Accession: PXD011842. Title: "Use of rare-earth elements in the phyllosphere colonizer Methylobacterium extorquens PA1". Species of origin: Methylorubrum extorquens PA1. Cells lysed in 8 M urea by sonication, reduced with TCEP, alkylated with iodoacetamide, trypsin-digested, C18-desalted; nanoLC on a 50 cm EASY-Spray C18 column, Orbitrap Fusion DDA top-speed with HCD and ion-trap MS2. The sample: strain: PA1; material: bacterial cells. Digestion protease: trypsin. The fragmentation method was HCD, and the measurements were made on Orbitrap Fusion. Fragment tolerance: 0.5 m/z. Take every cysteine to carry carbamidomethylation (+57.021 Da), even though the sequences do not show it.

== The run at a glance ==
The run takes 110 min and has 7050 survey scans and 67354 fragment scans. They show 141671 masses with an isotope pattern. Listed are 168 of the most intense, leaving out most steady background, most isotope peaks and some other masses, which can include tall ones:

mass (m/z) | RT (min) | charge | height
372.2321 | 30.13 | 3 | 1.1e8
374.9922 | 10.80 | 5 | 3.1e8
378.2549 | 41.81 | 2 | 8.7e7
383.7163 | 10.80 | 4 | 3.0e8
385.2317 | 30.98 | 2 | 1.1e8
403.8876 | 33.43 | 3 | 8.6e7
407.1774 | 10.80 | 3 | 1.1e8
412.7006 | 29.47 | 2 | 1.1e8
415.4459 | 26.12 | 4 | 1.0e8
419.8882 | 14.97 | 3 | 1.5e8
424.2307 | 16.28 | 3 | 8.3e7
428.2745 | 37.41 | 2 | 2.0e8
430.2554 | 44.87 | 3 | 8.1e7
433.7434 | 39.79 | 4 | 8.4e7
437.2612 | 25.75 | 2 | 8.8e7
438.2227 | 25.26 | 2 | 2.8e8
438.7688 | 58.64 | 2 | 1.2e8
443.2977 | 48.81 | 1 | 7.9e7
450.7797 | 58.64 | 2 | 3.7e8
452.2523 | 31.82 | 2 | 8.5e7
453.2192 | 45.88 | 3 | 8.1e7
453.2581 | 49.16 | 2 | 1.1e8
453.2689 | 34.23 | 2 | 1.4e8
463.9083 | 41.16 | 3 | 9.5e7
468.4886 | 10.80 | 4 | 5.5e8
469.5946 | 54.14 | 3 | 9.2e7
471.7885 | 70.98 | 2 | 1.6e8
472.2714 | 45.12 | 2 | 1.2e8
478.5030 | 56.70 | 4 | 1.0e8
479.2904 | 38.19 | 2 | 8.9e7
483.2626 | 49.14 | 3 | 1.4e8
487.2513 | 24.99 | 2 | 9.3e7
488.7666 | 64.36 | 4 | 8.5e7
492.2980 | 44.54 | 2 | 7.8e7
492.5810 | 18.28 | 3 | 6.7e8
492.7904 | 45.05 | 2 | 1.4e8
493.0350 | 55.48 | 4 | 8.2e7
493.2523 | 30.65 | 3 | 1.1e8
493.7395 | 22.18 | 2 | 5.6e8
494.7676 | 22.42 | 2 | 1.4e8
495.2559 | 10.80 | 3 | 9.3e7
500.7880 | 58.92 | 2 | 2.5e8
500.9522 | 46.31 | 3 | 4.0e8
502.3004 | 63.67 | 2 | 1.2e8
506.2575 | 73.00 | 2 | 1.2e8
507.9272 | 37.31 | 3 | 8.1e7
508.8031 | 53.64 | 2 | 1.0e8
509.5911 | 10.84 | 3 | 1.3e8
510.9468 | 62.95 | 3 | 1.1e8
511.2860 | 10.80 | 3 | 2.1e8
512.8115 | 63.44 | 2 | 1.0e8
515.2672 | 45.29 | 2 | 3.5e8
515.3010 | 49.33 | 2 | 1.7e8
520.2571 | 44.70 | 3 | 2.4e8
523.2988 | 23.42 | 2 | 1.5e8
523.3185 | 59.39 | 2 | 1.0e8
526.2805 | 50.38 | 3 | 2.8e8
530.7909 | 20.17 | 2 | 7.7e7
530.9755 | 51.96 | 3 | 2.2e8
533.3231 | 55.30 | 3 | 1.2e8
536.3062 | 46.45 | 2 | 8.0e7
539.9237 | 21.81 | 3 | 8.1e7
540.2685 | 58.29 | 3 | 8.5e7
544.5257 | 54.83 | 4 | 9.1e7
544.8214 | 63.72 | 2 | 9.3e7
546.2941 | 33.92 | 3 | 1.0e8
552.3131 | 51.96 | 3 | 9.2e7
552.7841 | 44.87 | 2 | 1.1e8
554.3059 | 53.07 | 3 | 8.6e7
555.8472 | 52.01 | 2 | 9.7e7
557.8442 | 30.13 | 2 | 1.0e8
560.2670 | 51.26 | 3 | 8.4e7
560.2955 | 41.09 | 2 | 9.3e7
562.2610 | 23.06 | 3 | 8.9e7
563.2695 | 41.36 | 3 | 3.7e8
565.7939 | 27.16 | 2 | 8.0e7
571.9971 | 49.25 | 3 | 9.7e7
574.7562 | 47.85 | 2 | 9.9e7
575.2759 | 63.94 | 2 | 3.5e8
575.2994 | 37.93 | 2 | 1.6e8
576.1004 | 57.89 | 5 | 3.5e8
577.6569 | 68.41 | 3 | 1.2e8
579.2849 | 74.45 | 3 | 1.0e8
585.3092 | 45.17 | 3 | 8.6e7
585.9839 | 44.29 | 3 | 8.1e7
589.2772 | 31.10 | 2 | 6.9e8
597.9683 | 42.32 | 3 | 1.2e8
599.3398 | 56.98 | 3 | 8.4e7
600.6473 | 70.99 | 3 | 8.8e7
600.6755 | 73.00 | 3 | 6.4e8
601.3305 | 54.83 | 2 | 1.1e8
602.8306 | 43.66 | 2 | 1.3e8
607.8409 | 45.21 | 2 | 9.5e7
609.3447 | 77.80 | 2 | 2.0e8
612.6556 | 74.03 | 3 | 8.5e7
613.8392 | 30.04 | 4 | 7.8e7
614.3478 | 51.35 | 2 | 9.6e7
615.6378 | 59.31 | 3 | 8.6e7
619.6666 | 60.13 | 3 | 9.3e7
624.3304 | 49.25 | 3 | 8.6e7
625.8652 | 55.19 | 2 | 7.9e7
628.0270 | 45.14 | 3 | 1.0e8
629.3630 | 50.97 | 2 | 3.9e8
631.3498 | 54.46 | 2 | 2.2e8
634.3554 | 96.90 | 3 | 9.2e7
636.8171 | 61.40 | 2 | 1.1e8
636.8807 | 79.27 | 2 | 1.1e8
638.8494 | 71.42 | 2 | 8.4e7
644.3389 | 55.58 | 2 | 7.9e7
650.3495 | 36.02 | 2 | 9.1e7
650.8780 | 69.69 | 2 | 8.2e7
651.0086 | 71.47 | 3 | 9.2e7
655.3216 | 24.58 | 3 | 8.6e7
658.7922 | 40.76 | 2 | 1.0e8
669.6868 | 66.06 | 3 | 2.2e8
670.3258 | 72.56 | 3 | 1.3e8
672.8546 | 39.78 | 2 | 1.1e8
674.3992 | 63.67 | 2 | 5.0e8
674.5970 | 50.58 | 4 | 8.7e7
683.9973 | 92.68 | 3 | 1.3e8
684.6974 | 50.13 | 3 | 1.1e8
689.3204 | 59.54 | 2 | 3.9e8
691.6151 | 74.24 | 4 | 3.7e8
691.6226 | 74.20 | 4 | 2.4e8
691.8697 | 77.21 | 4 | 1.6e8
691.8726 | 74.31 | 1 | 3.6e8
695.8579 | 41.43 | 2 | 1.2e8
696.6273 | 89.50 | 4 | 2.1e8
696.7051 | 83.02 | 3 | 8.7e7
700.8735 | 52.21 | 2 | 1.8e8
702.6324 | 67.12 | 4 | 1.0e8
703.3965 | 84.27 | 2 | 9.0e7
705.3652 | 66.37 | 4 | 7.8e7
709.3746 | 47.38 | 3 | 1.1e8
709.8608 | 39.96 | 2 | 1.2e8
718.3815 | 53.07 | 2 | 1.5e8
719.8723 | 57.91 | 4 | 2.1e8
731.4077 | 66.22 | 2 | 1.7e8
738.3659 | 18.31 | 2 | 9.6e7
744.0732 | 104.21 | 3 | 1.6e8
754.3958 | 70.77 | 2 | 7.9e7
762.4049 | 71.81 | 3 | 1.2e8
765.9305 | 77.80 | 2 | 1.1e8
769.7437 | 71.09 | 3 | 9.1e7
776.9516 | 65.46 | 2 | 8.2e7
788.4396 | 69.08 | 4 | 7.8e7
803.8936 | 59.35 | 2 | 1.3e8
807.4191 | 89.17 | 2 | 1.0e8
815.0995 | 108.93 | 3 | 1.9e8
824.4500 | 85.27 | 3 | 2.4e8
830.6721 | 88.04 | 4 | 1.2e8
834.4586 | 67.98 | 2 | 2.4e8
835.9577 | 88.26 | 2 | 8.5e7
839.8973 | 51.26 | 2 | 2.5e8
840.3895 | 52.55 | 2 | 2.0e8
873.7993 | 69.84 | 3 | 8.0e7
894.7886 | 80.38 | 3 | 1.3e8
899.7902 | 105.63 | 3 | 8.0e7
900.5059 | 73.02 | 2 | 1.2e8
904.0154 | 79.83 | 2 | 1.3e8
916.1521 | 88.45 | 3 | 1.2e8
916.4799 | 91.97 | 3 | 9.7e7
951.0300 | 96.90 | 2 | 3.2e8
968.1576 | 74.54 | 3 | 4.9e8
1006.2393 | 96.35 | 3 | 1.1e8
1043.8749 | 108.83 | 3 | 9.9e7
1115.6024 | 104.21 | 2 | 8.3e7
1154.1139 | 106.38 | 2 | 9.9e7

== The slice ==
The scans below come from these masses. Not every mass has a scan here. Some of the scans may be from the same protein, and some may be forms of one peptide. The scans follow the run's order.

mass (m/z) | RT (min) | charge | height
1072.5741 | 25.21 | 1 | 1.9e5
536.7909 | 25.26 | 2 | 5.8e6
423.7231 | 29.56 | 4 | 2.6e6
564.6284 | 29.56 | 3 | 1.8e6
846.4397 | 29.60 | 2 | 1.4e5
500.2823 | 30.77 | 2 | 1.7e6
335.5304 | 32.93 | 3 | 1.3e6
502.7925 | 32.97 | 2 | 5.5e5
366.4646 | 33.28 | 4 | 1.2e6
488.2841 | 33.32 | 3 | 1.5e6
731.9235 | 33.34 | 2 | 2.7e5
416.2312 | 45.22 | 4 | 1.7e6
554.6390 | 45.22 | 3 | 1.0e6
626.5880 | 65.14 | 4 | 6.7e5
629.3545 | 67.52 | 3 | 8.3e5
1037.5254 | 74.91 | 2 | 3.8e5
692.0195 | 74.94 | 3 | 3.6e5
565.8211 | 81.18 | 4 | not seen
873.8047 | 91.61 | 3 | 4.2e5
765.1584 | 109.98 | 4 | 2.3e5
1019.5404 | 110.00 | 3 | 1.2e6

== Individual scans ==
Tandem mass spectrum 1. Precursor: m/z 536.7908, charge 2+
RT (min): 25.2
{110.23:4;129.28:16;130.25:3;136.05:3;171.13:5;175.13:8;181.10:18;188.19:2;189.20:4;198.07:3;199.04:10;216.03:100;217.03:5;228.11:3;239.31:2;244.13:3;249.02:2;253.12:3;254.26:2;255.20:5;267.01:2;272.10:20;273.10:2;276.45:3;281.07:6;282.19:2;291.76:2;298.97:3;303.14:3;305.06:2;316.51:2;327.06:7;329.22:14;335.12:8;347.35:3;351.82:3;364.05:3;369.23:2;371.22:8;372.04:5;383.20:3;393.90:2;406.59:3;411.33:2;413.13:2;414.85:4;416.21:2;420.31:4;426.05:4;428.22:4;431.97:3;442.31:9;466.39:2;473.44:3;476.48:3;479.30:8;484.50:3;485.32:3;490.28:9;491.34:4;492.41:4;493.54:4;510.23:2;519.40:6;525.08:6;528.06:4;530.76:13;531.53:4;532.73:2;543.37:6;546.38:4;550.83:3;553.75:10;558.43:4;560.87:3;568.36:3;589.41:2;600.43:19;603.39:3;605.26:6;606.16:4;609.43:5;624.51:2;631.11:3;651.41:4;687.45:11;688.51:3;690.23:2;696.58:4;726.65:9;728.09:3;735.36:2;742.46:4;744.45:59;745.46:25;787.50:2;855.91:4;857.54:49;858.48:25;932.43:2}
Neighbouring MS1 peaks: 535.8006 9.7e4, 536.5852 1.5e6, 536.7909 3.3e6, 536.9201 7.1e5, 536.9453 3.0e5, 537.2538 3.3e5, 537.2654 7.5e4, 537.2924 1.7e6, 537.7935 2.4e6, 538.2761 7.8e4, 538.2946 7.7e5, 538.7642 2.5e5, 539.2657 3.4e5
First choice: SQLGSGTAVPR
Confidence in the match: firm, 99%
Fragment annotation: 216.03 b2; 744.45 y8; 857.54 y9; 858.48 y9 13C; 745.46 y8 13C; 272.10 y2 or y5^2; 600.43 y6; 329.22 b3; 687.45 y7; 199.04 b2-17; 442.31 y4; 175.13 y1; 371.22 y3; 543.37 y5; 255.20 y2-17; 198.07 b2-18; 688.51 y7 13C; 369.23 b4-17; 188.19 a2

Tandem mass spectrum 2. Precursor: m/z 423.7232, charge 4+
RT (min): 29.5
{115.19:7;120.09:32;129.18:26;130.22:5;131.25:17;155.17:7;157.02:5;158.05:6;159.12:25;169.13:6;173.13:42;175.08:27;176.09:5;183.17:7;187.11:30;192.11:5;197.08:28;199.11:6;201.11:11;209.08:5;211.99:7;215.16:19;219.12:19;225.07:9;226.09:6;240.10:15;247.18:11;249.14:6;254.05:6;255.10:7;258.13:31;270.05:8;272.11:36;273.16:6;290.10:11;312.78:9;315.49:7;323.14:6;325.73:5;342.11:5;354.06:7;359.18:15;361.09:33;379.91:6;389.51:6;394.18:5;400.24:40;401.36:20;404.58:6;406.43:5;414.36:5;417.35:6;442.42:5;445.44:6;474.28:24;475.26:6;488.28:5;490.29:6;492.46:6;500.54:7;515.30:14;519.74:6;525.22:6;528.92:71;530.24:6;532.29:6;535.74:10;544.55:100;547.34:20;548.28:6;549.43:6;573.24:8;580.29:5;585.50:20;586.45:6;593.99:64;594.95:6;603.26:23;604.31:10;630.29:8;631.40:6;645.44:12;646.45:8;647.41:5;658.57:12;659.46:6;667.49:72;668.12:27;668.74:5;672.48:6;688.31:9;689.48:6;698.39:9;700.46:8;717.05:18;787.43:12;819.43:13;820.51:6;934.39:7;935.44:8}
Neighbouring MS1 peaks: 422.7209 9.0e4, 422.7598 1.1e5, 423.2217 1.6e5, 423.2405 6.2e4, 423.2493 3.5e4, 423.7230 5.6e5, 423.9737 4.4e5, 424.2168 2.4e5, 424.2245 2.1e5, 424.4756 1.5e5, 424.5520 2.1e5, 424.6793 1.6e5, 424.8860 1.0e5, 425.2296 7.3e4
First choice: TGTVFVSVRDDDKPR
Confidence in the match: firm, 99%
Fragment annotation: 544.55 y9^2; 667.49 y11^2; 593.99 y10^2; 400.24 y3; 272.11 y2; 120.09 Imm-F; 258.13 y4^2; 175.08 y1; 159.12 b2; 474.28 b9^2 or b13^3; 717.05 y12^2; 359.18 b4; 515.30 y4; 630.29 y5

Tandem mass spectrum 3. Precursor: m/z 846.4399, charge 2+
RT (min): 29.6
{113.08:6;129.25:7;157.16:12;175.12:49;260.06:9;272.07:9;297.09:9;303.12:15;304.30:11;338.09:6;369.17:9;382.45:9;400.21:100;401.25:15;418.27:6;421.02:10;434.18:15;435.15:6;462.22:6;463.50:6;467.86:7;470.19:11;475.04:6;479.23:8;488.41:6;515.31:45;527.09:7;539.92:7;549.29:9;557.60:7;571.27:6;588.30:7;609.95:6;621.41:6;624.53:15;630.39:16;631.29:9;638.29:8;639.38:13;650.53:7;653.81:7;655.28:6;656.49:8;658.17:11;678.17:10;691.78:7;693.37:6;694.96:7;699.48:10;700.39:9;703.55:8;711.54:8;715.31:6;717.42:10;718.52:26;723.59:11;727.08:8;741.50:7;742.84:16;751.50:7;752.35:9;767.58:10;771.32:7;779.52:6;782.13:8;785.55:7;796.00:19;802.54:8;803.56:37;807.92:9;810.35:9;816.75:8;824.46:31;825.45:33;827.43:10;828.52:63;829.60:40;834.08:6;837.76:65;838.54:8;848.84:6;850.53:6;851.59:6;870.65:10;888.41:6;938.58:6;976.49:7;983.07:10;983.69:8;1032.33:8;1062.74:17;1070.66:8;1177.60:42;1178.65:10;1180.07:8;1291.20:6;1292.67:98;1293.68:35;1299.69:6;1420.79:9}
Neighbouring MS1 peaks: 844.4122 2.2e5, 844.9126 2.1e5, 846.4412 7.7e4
Same neutral mass as scan 2, in a different charge state and at about the same time. Recurring here: that scan's y1, y2, y3, y4 and y5.
First choice: TGTVFVSVRDDDKPR
Confidence in the match: firm, 99%
Fragment annotation: 400.21 y3; 1292.67 b12; 837.76 p-18^2; 175.12 y1; 515.31 y4; 1177.60 b11; 1293.68 b12 13C; 796.00 y14^2; 630.39 y5; 401.25 y3 13C; 157.16 y1-18; 1178.65 b11 13C; 767.58 y13^2; 272.07 y2; 1420.79 b13; 260.06 b3; 588.30 b6-17; 488.41 b5-18

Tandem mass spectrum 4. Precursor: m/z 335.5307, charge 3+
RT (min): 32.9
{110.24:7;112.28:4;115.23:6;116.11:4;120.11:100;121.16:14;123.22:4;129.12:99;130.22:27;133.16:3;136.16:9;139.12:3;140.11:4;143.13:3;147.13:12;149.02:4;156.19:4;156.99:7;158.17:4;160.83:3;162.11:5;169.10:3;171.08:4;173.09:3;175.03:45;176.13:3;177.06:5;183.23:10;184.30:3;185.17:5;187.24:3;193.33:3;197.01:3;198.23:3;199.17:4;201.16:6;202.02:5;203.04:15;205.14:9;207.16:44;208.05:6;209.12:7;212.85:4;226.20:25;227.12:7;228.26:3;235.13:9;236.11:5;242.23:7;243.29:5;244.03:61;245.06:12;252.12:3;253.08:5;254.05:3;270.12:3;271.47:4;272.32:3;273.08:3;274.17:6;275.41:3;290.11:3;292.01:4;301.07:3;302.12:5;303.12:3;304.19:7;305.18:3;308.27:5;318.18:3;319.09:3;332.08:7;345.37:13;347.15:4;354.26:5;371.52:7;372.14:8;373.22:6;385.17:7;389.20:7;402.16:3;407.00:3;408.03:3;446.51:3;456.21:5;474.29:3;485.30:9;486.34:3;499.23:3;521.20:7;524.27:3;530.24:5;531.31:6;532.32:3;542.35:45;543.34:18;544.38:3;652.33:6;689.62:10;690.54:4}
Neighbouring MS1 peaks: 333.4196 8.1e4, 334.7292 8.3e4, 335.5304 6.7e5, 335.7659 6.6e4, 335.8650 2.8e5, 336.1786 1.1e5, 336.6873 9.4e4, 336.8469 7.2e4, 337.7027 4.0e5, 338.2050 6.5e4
First choice: LDSFGLKPK
Confidence in the match: firm, 99%
Fragment annotation: 120.11 Imm-F; 129.12 y1-18; 244.03 y2; 542.35 y5; 226.20 y2-18; 543.34 y5 13C; 345.37 y6^2; 147.13 y1; 689.62 y6; 485.30 y4; 372.14 y3; 690.54 y6 13C; 486.34 y4 13C

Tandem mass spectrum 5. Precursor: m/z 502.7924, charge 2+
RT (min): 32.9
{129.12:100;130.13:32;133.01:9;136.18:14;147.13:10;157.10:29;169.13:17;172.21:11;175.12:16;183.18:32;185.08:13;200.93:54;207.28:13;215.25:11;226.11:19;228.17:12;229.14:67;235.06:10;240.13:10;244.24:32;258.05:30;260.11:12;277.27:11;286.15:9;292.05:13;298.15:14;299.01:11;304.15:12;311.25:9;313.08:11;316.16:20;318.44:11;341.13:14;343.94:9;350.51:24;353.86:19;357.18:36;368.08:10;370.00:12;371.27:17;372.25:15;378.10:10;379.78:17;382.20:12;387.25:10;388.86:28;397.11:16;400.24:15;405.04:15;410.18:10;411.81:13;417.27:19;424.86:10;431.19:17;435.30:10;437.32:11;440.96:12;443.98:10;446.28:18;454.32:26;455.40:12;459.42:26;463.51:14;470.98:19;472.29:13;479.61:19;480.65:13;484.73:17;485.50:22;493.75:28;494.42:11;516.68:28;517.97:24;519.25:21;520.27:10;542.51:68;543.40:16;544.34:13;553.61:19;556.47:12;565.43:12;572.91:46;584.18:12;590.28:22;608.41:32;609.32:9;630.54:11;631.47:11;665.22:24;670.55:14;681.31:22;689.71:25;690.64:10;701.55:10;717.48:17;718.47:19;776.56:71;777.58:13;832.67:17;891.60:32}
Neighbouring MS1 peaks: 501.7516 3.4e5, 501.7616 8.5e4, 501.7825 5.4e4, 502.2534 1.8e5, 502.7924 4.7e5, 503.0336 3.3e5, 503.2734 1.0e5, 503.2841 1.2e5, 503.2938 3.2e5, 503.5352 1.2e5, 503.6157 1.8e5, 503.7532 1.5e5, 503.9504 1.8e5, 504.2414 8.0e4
The same neutral mass as scan 4, at another charge and at about the same time. Shared peaks include scan 4's y1, y2, y4, y5 and y6.
First choice: LDSFGLKPK
Confidence in the match: firm, 99%
Fragment annotation: 129.12 y1-18; 776.56 y7; 542.51 y5; 229.14 b2; 244.24 y2; 891.60 y8; 689.71 y6; 485.50 y4; 316.16 b3; 543.40 y5 13C; 298.15 b3-18; 777.58 y7 13C; 147.13 y1; 690.64 y6 13C

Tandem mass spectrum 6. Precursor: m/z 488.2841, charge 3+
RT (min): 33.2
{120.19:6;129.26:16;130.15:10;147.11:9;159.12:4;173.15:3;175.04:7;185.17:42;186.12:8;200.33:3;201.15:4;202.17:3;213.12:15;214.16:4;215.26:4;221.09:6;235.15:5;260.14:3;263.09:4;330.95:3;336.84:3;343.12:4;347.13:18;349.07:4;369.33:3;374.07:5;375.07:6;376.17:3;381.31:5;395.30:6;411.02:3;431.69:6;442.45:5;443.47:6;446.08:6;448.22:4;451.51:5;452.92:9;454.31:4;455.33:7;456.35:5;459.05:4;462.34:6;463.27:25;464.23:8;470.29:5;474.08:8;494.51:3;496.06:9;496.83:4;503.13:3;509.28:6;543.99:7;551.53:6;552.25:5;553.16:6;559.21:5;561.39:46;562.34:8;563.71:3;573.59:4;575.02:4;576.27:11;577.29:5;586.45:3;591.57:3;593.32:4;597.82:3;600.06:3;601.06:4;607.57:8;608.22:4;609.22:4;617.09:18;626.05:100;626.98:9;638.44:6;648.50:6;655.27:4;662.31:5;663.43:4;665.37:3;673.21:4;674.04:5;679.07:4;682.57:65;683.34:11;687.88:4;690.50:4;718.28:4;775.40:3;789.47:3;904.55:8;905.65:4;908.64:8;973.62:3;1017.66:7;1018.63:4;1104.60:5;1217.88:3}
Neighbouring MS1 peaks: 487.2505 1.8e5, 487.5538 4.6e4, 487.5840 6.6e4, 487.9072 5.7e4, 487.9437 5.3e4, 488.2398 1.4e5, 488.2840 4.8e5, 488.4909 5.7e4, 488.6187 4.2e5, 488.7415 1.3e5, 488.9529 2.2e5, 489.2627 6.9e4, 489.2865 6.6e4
First choice: VLEGRPHIVDSIK
Confidence in the match: firm, 99%
Fragment annotation: 626.05 y11^2; 682.57 y12^2; 561.39 y5 or y10^2; 185.17 a2; 347.13 y3; 617.09 y11-18^2; 129.26 y1-18; 213.12 b2; 147.11 y1; 908.64 y8; 462.34 y4; 260.14 y2; 789.47 b7

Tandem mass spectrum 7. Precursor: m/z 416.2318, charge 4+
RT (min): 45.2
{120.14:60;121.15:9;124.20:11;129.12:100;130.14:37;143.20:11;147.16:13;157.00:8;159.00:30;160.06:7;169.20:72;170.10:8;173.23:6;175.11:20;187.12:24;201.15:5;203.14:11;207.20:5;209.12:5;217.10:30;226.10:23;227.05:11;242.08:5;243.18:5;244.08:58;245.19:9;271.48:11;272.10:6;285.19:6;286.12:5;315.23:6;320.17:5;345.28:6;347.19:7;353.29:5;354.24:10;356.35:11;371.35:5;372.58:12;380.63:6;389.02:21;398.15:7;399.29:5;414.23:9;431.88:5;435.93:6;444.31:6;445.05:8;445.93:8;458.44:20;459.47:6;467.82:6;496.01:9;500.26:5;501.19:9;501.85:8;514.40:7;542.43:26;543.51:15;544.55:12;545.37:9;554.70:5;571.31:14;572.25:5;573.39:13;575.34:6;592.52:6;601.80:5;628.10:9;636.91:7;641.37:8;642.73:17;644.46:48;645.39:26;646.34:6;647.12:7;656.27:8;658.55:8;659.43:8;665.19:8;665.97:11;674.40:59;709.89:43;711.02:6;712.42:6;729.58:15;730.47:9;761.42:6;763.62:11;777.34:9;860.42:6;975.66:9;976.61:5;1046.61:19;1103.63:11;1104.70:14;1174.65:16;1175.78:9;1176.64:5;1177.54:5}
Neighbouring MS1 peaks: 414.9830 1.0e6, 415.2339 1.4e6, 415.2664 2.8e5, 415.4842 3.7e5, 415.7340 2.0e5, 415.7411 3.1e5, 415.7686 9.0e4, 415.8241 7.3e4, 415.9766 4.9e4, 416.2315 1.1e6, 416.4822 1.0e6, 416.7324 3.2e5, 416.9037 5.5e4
Compared with scan 4, the neutral mass is about 657.33 Da heavier. The peaks in common include that scan's y1, y2 and y5.
First choice: IMAGERLDSFGLKPK
Confidence in the match: firm, 99%
Fragment annotation: 129.12 y1-18; 120.14 Imm-F; 244.08 y2; 709.89 b13^2 or y13^2; 217.10 a2; 542.43 y5; 226.10 y2-18; 389.02 y7^2; 147.16 y1; 354.24 y3-18; 641.37 b6-17

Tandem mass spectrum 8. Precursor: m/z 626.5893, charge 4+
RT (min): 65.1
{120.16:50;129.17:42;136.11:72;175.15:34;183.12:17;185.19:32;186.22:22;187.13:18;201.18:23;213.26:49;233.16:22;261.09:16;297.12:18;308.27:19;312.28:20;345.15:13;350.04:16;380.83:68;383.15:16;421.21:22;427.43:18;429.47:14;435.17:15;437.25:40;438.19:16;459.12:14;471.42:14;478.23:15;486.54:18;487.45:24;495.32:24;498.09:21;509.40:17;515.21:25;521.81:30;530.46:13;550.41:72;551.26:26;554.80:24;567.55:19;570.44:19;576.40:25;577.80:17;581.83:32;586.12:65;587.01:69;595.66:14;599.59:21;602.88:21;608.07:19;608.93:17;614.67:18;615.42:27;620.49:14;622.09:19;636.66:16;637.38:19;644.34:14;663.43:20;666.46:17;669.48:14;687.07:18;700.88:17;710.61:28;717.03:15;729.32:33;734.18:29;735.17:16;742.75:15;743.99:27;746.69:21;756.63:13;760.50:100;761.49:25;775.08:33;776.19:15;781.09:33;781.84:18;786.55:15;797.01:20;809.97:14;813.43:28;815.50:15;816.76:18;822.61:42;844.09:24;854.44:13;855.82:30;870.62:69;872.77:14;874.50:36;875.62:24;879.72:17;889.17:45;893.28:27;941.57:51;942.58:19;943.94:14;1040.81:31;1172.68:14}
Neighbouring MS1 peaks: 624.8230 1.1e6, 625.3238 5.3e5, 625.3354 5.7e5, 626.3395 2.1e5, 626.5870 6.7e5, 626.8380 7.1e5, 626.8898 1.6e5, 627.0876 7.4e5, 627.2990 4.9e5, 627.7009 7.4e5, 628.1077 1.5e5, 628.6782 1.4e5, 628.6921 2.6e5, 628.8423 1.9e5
First choice: YPNDKTGQINTVLGKNPLLFDR
Confidence in the match: firm, 99%
Fragment annotation: 760.50 y6; 550.41 y4; 136.11 Imm-Y; 587.01 y10^2; 380.83 y6^2; 120.16 Imm-F; 437.25 y3; 874.50 y7; 175.15 y1; 781.09 y21^3; 893.28 y16^2; 743.99 y13^2; 551.26 y4 13C; 761.49 y6 13C; 875.62 y7 13C; 233.16 a2; 663.43 y5; 687.07 y12^2; 666.46 b12^2; 509.40 b9^2; 438.19 y3 13C; 261.09 b2; 636.66 y11^2; 815.50 b15^2; 1172.68 y10; 872.77 b16^2; 530.46 y9^2

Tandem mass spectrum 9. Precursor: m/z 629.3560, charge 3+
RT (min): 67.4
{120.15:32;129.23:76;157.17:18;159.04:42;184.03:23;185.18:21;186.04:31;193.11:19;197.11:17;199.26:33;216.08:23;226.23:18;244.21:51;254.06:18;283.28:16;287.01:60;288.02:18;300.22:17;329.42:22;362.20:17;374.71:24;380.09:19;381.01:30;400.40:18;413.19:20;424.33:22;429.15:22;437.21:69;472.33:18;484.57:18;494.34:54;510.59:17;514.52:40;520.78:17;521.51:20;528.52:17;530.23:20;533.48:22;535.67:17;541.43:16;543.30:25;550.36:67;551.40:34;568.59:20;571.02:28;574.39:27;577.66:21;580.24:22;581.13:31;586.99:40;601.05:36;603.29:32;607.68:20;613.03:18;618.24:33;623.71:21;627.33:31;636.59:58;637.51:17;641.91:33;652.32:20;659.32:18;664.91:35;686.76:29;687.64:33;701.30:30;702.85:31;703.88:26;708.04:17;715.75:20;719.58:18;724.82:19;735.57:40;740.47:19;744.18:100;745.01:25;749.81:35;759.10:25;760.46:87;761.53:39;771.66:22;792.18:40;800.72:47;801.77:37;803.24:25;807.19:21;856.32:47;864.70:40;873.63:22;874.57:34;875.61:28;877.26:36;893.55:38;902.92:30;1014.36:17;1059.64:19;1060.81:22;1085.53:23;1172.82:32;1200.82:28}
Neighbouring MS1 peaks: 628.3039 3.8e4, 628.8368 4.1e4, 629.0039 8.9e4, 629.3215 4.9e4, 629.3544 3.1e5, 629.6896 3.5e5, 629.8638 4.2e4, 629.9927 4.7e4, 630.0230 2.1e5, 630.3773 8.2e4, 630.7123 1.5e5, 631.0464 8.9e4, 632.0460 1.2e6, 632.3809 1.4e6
Compared with scan 8, the neutral mass is about 617.28 Da lighter. The peaks in common include scan 8's y4, y6, y7, y9^2, y10, y10^2, y11^2 and y13^2.
First choice: TGQINTVLGKNPLLFDR
Confidence in the match: firm, 99%
Fragment annotation: 744.18 y13^2; 760.46 y6; 437.21 y3; 550.36 y4; 287.01 b3; 636.59 y11^2; 800.72 y14^2; 159.04 b2; 864.70 y15^2; 586.99 y10^2; 761.53 y6 13C; 874.57 y7; 1172.82 y10; 120.15 Imm-F; 623.71 p-18^3; 530.23 y9^2; 1059.64 y9; 157.17 y1-18; 400.40 b4

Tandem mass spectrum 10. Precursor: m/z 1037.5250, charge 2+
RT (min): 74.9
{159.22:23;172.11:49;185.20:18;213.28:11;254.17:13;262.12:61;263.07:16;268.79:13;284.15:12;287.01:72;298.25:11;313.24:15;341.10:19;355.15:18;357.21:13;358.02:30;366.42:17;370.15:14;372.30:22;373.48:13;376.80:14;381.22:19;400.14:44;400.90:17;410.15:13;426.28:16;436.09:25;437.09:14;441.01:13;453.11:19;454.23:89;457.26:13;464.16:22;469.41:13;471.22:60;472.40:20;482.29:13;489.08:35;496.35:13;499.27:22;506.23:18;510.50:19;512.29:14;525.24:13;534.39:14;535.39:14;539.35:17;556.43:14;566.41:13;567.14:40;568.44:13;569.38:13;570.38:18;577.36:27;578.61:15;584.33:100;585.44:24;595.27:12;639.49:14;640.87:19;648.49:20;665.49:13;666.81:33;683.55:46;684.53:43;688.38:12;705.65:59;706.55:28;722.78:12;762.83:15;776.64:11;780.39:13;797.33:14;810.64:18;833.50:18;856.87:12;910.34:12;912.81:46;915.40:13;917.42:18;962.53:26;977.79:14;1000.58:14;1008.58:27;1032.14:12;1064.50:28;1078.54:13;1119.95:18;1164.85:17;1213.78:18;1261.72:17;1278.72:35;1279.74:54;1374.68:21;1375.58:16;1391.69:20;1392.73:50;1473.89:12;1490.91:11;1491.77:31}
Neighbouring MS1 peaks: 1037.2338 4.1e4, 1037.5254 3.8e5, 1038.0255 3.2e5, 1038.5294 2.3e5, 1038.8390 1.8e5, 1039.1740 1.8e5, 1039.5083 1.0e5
First choice: NGDIALVINTTEGAGALSDSR
Confidence in the match: firm, 99%
Fragment annotation: 584.33 b6; 454.23 b5-17; 287.01 b3; 262.12 y2; 471.22 b5; 705.65 y7; 172.11 b2; 683.55 b7; 400.14 b4; 1278.72 y13; 706.55 y7 13C; 577.36 y5; 962.53 y10; 585.44 b6 13C; 372.30 a4; 464.16 y4; 1374.68 y14-17; 648.49 y6; 472.40 b5 13C; 1391.69 y14; 453.11 b5-18; 833.50 y9; 1375.58 y14-17 13C; 556.43 a6; 566.41 b6-18; 665.49 b7-18; 688.38 y7-17; 910.34 b9; 1490.91 y15

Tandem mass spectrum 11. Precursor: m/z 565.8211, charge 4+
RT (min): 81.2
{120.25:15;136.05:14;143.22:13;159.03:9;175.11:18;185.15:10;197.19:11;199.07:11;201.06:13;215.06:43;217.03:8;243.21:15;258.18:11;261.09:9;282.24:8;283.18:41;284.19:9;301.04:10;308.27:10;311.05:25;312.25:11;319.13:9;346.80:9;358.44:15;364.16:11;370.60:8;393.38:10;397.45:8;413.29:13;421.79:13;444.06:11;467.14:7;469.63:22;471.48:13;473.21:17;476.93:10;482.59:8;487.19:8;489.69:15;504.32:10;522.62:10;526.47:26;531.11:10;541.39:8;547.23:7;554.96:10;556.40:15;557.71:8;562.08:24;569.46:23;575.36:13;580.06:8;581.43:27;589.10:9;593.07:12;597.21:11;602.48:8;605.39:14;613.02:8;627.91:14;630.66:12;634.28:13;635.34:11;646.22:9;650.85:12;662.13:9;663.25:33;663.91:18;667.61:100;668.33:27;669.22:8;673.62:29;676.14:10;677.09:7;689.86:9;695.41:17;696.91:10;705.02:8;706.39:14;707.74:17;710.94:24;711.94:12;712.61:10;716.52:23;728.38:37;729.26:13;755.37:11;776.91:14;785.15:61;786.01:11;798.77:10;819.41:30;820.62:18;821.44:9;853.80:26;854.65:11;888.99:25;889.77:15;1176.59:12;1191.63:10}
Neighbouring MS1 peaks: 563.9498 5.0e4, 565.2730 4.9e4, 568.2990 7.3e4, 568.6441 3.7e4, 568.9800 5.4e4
First choice: LEQLAHLMDSAILLPGINRR
Confidence in the match: firm, 99%
Fragment annotation: 667.61 y18-18^3; 785.15 y14^2; 215.06 a2; 728.38 y13^2; 663.25 y12^2; 526.47 b9^2 or y9^2; 853.80 y15^2; 888.99 y16^2; 562.08 y10^2; 175.11 y1; 695.41 y6-17; 243.21 b2; 605.39 y11^2 or b11^2; 712.61 y6; 346.80 b6^2; 662.13 b12^2; 467.14 b4-17

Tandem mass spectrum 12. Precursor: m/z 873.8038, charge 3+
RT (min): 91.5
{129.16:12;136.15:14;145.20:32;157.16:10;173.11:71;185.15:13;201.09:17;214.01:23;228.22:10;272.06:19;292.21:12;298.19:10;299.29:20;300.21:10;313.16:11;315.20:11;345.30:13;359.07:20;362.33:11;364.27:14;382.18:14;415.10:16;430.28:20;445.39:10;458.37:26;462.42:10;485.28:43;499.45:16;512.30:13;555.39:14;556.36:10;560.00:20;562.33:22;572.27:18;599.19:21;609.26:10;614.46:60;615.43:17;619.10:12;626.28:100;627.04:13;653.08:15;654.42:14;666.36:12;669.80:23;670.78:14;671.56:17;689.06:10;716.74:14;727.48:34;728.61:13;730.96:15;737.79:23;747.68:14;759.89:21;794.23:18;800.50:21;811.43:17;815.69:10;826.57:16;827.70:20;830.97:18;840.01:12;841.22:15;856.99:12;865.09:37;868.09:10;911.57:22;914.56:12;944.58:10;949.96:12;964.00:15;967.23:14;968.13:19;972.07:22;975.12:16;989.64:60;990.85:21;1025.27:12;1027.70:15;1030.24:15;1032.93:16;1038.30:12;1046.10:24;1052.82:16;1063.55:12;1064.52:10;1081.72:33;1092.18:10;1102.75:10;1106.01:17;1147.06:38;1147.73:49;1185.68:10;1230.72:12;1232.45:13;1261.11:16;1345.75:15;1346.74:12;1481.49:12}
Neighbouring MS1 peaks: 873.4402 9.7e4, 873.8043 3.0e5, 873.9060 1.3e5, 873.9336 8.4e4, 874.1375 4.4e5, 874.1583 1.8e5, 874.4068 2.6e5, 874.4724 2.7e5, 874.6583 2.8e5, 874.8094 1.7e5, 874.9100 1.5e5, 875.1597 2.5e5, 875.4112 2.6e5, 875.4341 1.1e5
First choice: VGGLMNVQYAIKDGAIYVLEVNPR
Confidence in the match: firm, 99%
Fragment annotation: 989.64 y8; 614.46 y5; 485.28 y4; 1147.06 y20^2; 727.48 y6; 1081.72 y19^2; 458.37 b5; 737.79 y13^2; 214.01 b3; 272.06 y2; 572.27 b6; 794.23 y14^2; 671.56 b7; 615.43 y5 13C; 826.57 y7; 975.12 y17^2; 1261.11 y23^2; 1345.75 y12; 136.15 Imm-Y; 555.39 b6-17; 654.42 b7-17; 728.61 y6 13C; 1232.45 y22^2; 129.16 a2; 1346.74 y12 13C; 1230.72 y11; 944.58 b9-18; 157.16 b2 or y1-18; 868.09 p-18^3; 1102.75 y9

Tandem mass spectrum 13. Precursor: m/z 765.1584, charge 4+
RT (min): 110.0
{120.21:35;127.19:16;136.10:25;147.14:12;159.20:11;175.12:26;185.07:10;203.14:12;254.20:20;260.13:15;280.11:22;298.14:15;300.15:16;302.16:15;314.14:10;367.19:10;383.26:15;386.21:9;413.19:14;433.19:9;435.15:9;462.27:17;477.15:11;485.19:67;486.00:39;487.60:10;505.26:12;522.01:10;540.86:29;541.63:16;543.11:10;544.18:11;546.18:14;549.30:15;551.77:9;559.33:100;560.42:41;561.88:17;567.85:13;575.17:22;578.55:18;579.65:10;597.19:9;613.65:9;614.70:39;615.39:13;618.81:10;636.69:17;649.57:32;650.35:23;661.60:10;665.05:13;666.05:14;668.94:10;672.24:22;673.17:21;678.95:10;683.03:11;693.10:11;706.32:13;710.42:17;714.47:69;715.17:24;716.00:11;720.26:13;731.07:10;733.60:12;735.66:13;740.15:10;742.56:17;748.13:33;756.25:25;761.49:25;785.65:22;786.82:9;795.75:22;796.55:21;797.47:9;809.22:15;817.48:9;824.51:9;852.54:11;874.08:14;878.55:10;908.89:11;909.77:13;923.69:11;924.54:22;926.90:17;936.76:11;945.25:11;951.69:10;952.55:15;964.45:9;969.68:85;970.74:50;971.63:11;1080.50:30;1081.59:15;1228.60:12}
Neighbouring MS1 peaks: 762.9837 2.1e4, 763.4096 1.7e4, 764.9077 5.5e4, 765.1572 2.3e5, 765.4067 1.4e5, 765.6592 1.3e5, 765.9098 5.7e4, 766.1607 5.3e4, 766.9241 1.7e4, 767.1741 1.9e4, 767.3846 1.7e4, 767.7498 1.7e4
First choice: AMAIIHDEAQFAEYLLGTLPSLIPSDIK as its M+1 isotope
Confidence in the match: firm, 99%
Fragment annotation: 559.33 y5; 969.68 y9; 714.47 b13^2; 485.19 y9^2; 970.74 y9 13C; 560.42 y5 13C; 614.70 b11^2; 120.21 Imm-F; 1080.50 b10; 540.86 b10^2; 175.12 a2; 136.10 Imm-Y; 785.65 y7; 672.24 y6; 462.27 y4; 952.55 b9 or y9-17; 1081.59 b10 13C; 260.13 y2; 147.14 y1; 203.14 b2; 852.54 b15^2; 908.89 b16^2; 185.07 b2-18; 786.82 y7 13C

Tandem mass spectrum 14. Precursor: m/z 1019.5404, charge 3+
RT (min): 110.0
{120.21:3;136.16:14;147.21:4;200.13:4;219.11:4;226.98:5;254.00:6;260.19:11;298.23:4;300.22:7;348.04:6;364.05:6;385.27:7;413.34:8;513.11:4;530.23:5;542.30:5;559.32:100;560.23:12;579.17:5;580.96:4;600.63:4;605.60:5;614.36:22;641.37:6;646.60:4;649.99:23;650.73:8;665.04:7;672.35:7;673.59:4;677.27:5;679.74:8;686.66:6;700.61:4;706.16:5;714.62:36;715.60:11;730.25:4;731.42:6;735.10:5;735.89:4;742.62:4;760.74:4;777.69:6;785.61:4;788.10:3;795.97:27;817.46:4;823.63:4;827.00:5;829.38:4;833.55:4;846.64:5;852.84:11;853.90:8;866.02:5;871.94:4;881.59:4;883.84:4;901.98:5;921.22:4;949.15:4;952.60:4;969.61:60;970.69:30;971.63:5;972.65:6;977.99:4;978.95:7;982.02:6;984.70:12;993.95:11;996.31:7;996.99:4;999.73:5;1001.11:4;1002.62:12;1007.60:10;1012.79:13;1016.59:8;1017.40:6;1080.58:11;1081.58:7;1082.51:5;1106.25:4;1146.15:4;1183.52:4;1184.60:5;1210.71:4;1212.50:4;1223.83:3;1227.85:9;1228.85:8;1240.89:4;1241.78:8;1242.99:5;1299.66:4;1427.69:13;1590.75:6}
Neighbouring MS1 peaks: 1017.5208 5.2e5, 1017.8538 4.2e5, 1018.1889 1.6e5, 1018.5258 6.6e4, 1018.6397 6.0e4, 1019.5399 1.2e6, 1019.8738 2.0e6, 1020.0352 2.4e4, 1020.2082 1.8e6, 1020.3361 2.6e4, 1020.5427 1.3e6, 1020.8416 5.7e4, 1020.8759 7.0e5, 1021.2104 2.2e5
First choice: AMAIIHDEAQFAEYLLGTLPSLIPSDIK
Confidence in the match: firm, 99%
Fragment annotation: 559.32 y5; 969.61 y9; 714.62 b13^2; 970.69 y9 13C; 795.97 b14^2; 649.99 b12^2; 614.36 b11^2; 136.16 Imm-Y; 1427.69 b13; 560.23 y5 13C; 260.19 y2; 852.84 b15^2; 1080.58 b10; 1081.58 b10 13C; 672.35 y6; 1590.75 b14; 147.21 y1; 785.61 y7; 881.59 b8; 120.21 Imm-F

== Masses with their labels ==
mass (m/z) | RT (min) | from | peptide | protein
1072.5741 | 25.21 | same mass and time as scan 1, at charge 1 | SQLGSGTAVPR | carB
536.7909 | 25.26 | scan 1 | SQLGSGTAVPR | carB
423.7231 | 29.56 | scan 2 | TGTVFVSVRDDDKPR | carB
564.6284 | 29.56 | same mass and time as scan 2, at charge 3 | TGTVFVSVRDDDKPR | carB
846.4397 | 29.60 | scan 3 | TGTVFVSVRDDDKPR | carB
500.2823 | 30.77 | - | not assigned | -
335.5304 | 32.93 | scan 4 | LDSFGLKPK | carB
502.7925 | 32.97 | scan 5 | LDSFGLKPK | carB
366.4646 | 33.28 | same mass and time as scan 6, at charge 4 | VLEGRPHIVDSIK | carB
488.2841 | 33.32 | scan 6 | VLEGRPHIVDSIK | carB
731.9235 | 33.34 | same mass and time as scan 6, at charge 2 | VLEGRPHIVDSIK | carB
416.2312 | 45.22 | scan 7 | IMAGERLDSFGLKPK | carB
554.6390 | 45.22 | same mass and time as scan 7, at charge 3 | IMAGERLDSFGLKPK | carB
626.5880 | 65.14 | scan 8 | YPNDKTGQINTVLGKNPLLFDR | carB
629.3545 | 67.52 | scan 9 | TGQINTVLGKNPLLFDR | carB
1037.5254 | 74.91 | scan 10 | NGDIALVINTTEGAGALSDSR | carB
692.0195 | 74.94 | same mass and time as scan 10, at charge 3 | NGDIALVINTTEGAGALSDSR | carB
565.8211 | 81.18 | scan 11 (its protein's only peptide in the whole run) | LEQLAHLMDSAILLPGINRR | DUF4112 domain-containing protein (A0A2N9ARK6) (rests on one peptide)
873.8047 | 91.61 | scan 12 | VGGLMNVQYAIKDGAIYVLEVNPR | carB
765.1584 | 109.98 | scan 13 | AMAIIHDEAQFAEYLLGTLPSLIPSDIK as its M+1 isotope | carB
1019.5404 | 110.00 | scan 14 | AMAIIHDEAQFAEYLLGTLPSLIPSDIK | carB

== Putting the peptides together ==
- Scans 1, 2, 3, 4, 5, 6, 7, 8, 9, 10, 12, 13 and 14: 10 peptides of Carbamoyl phosphate synthase large chain (carB, A0AAX3WIG1, Methylorubrum extorquens). These scans cover residues 788-815, 818-839, 907-930, 953-967, 1015-1040 and 1078-1111 of its 1157 residues.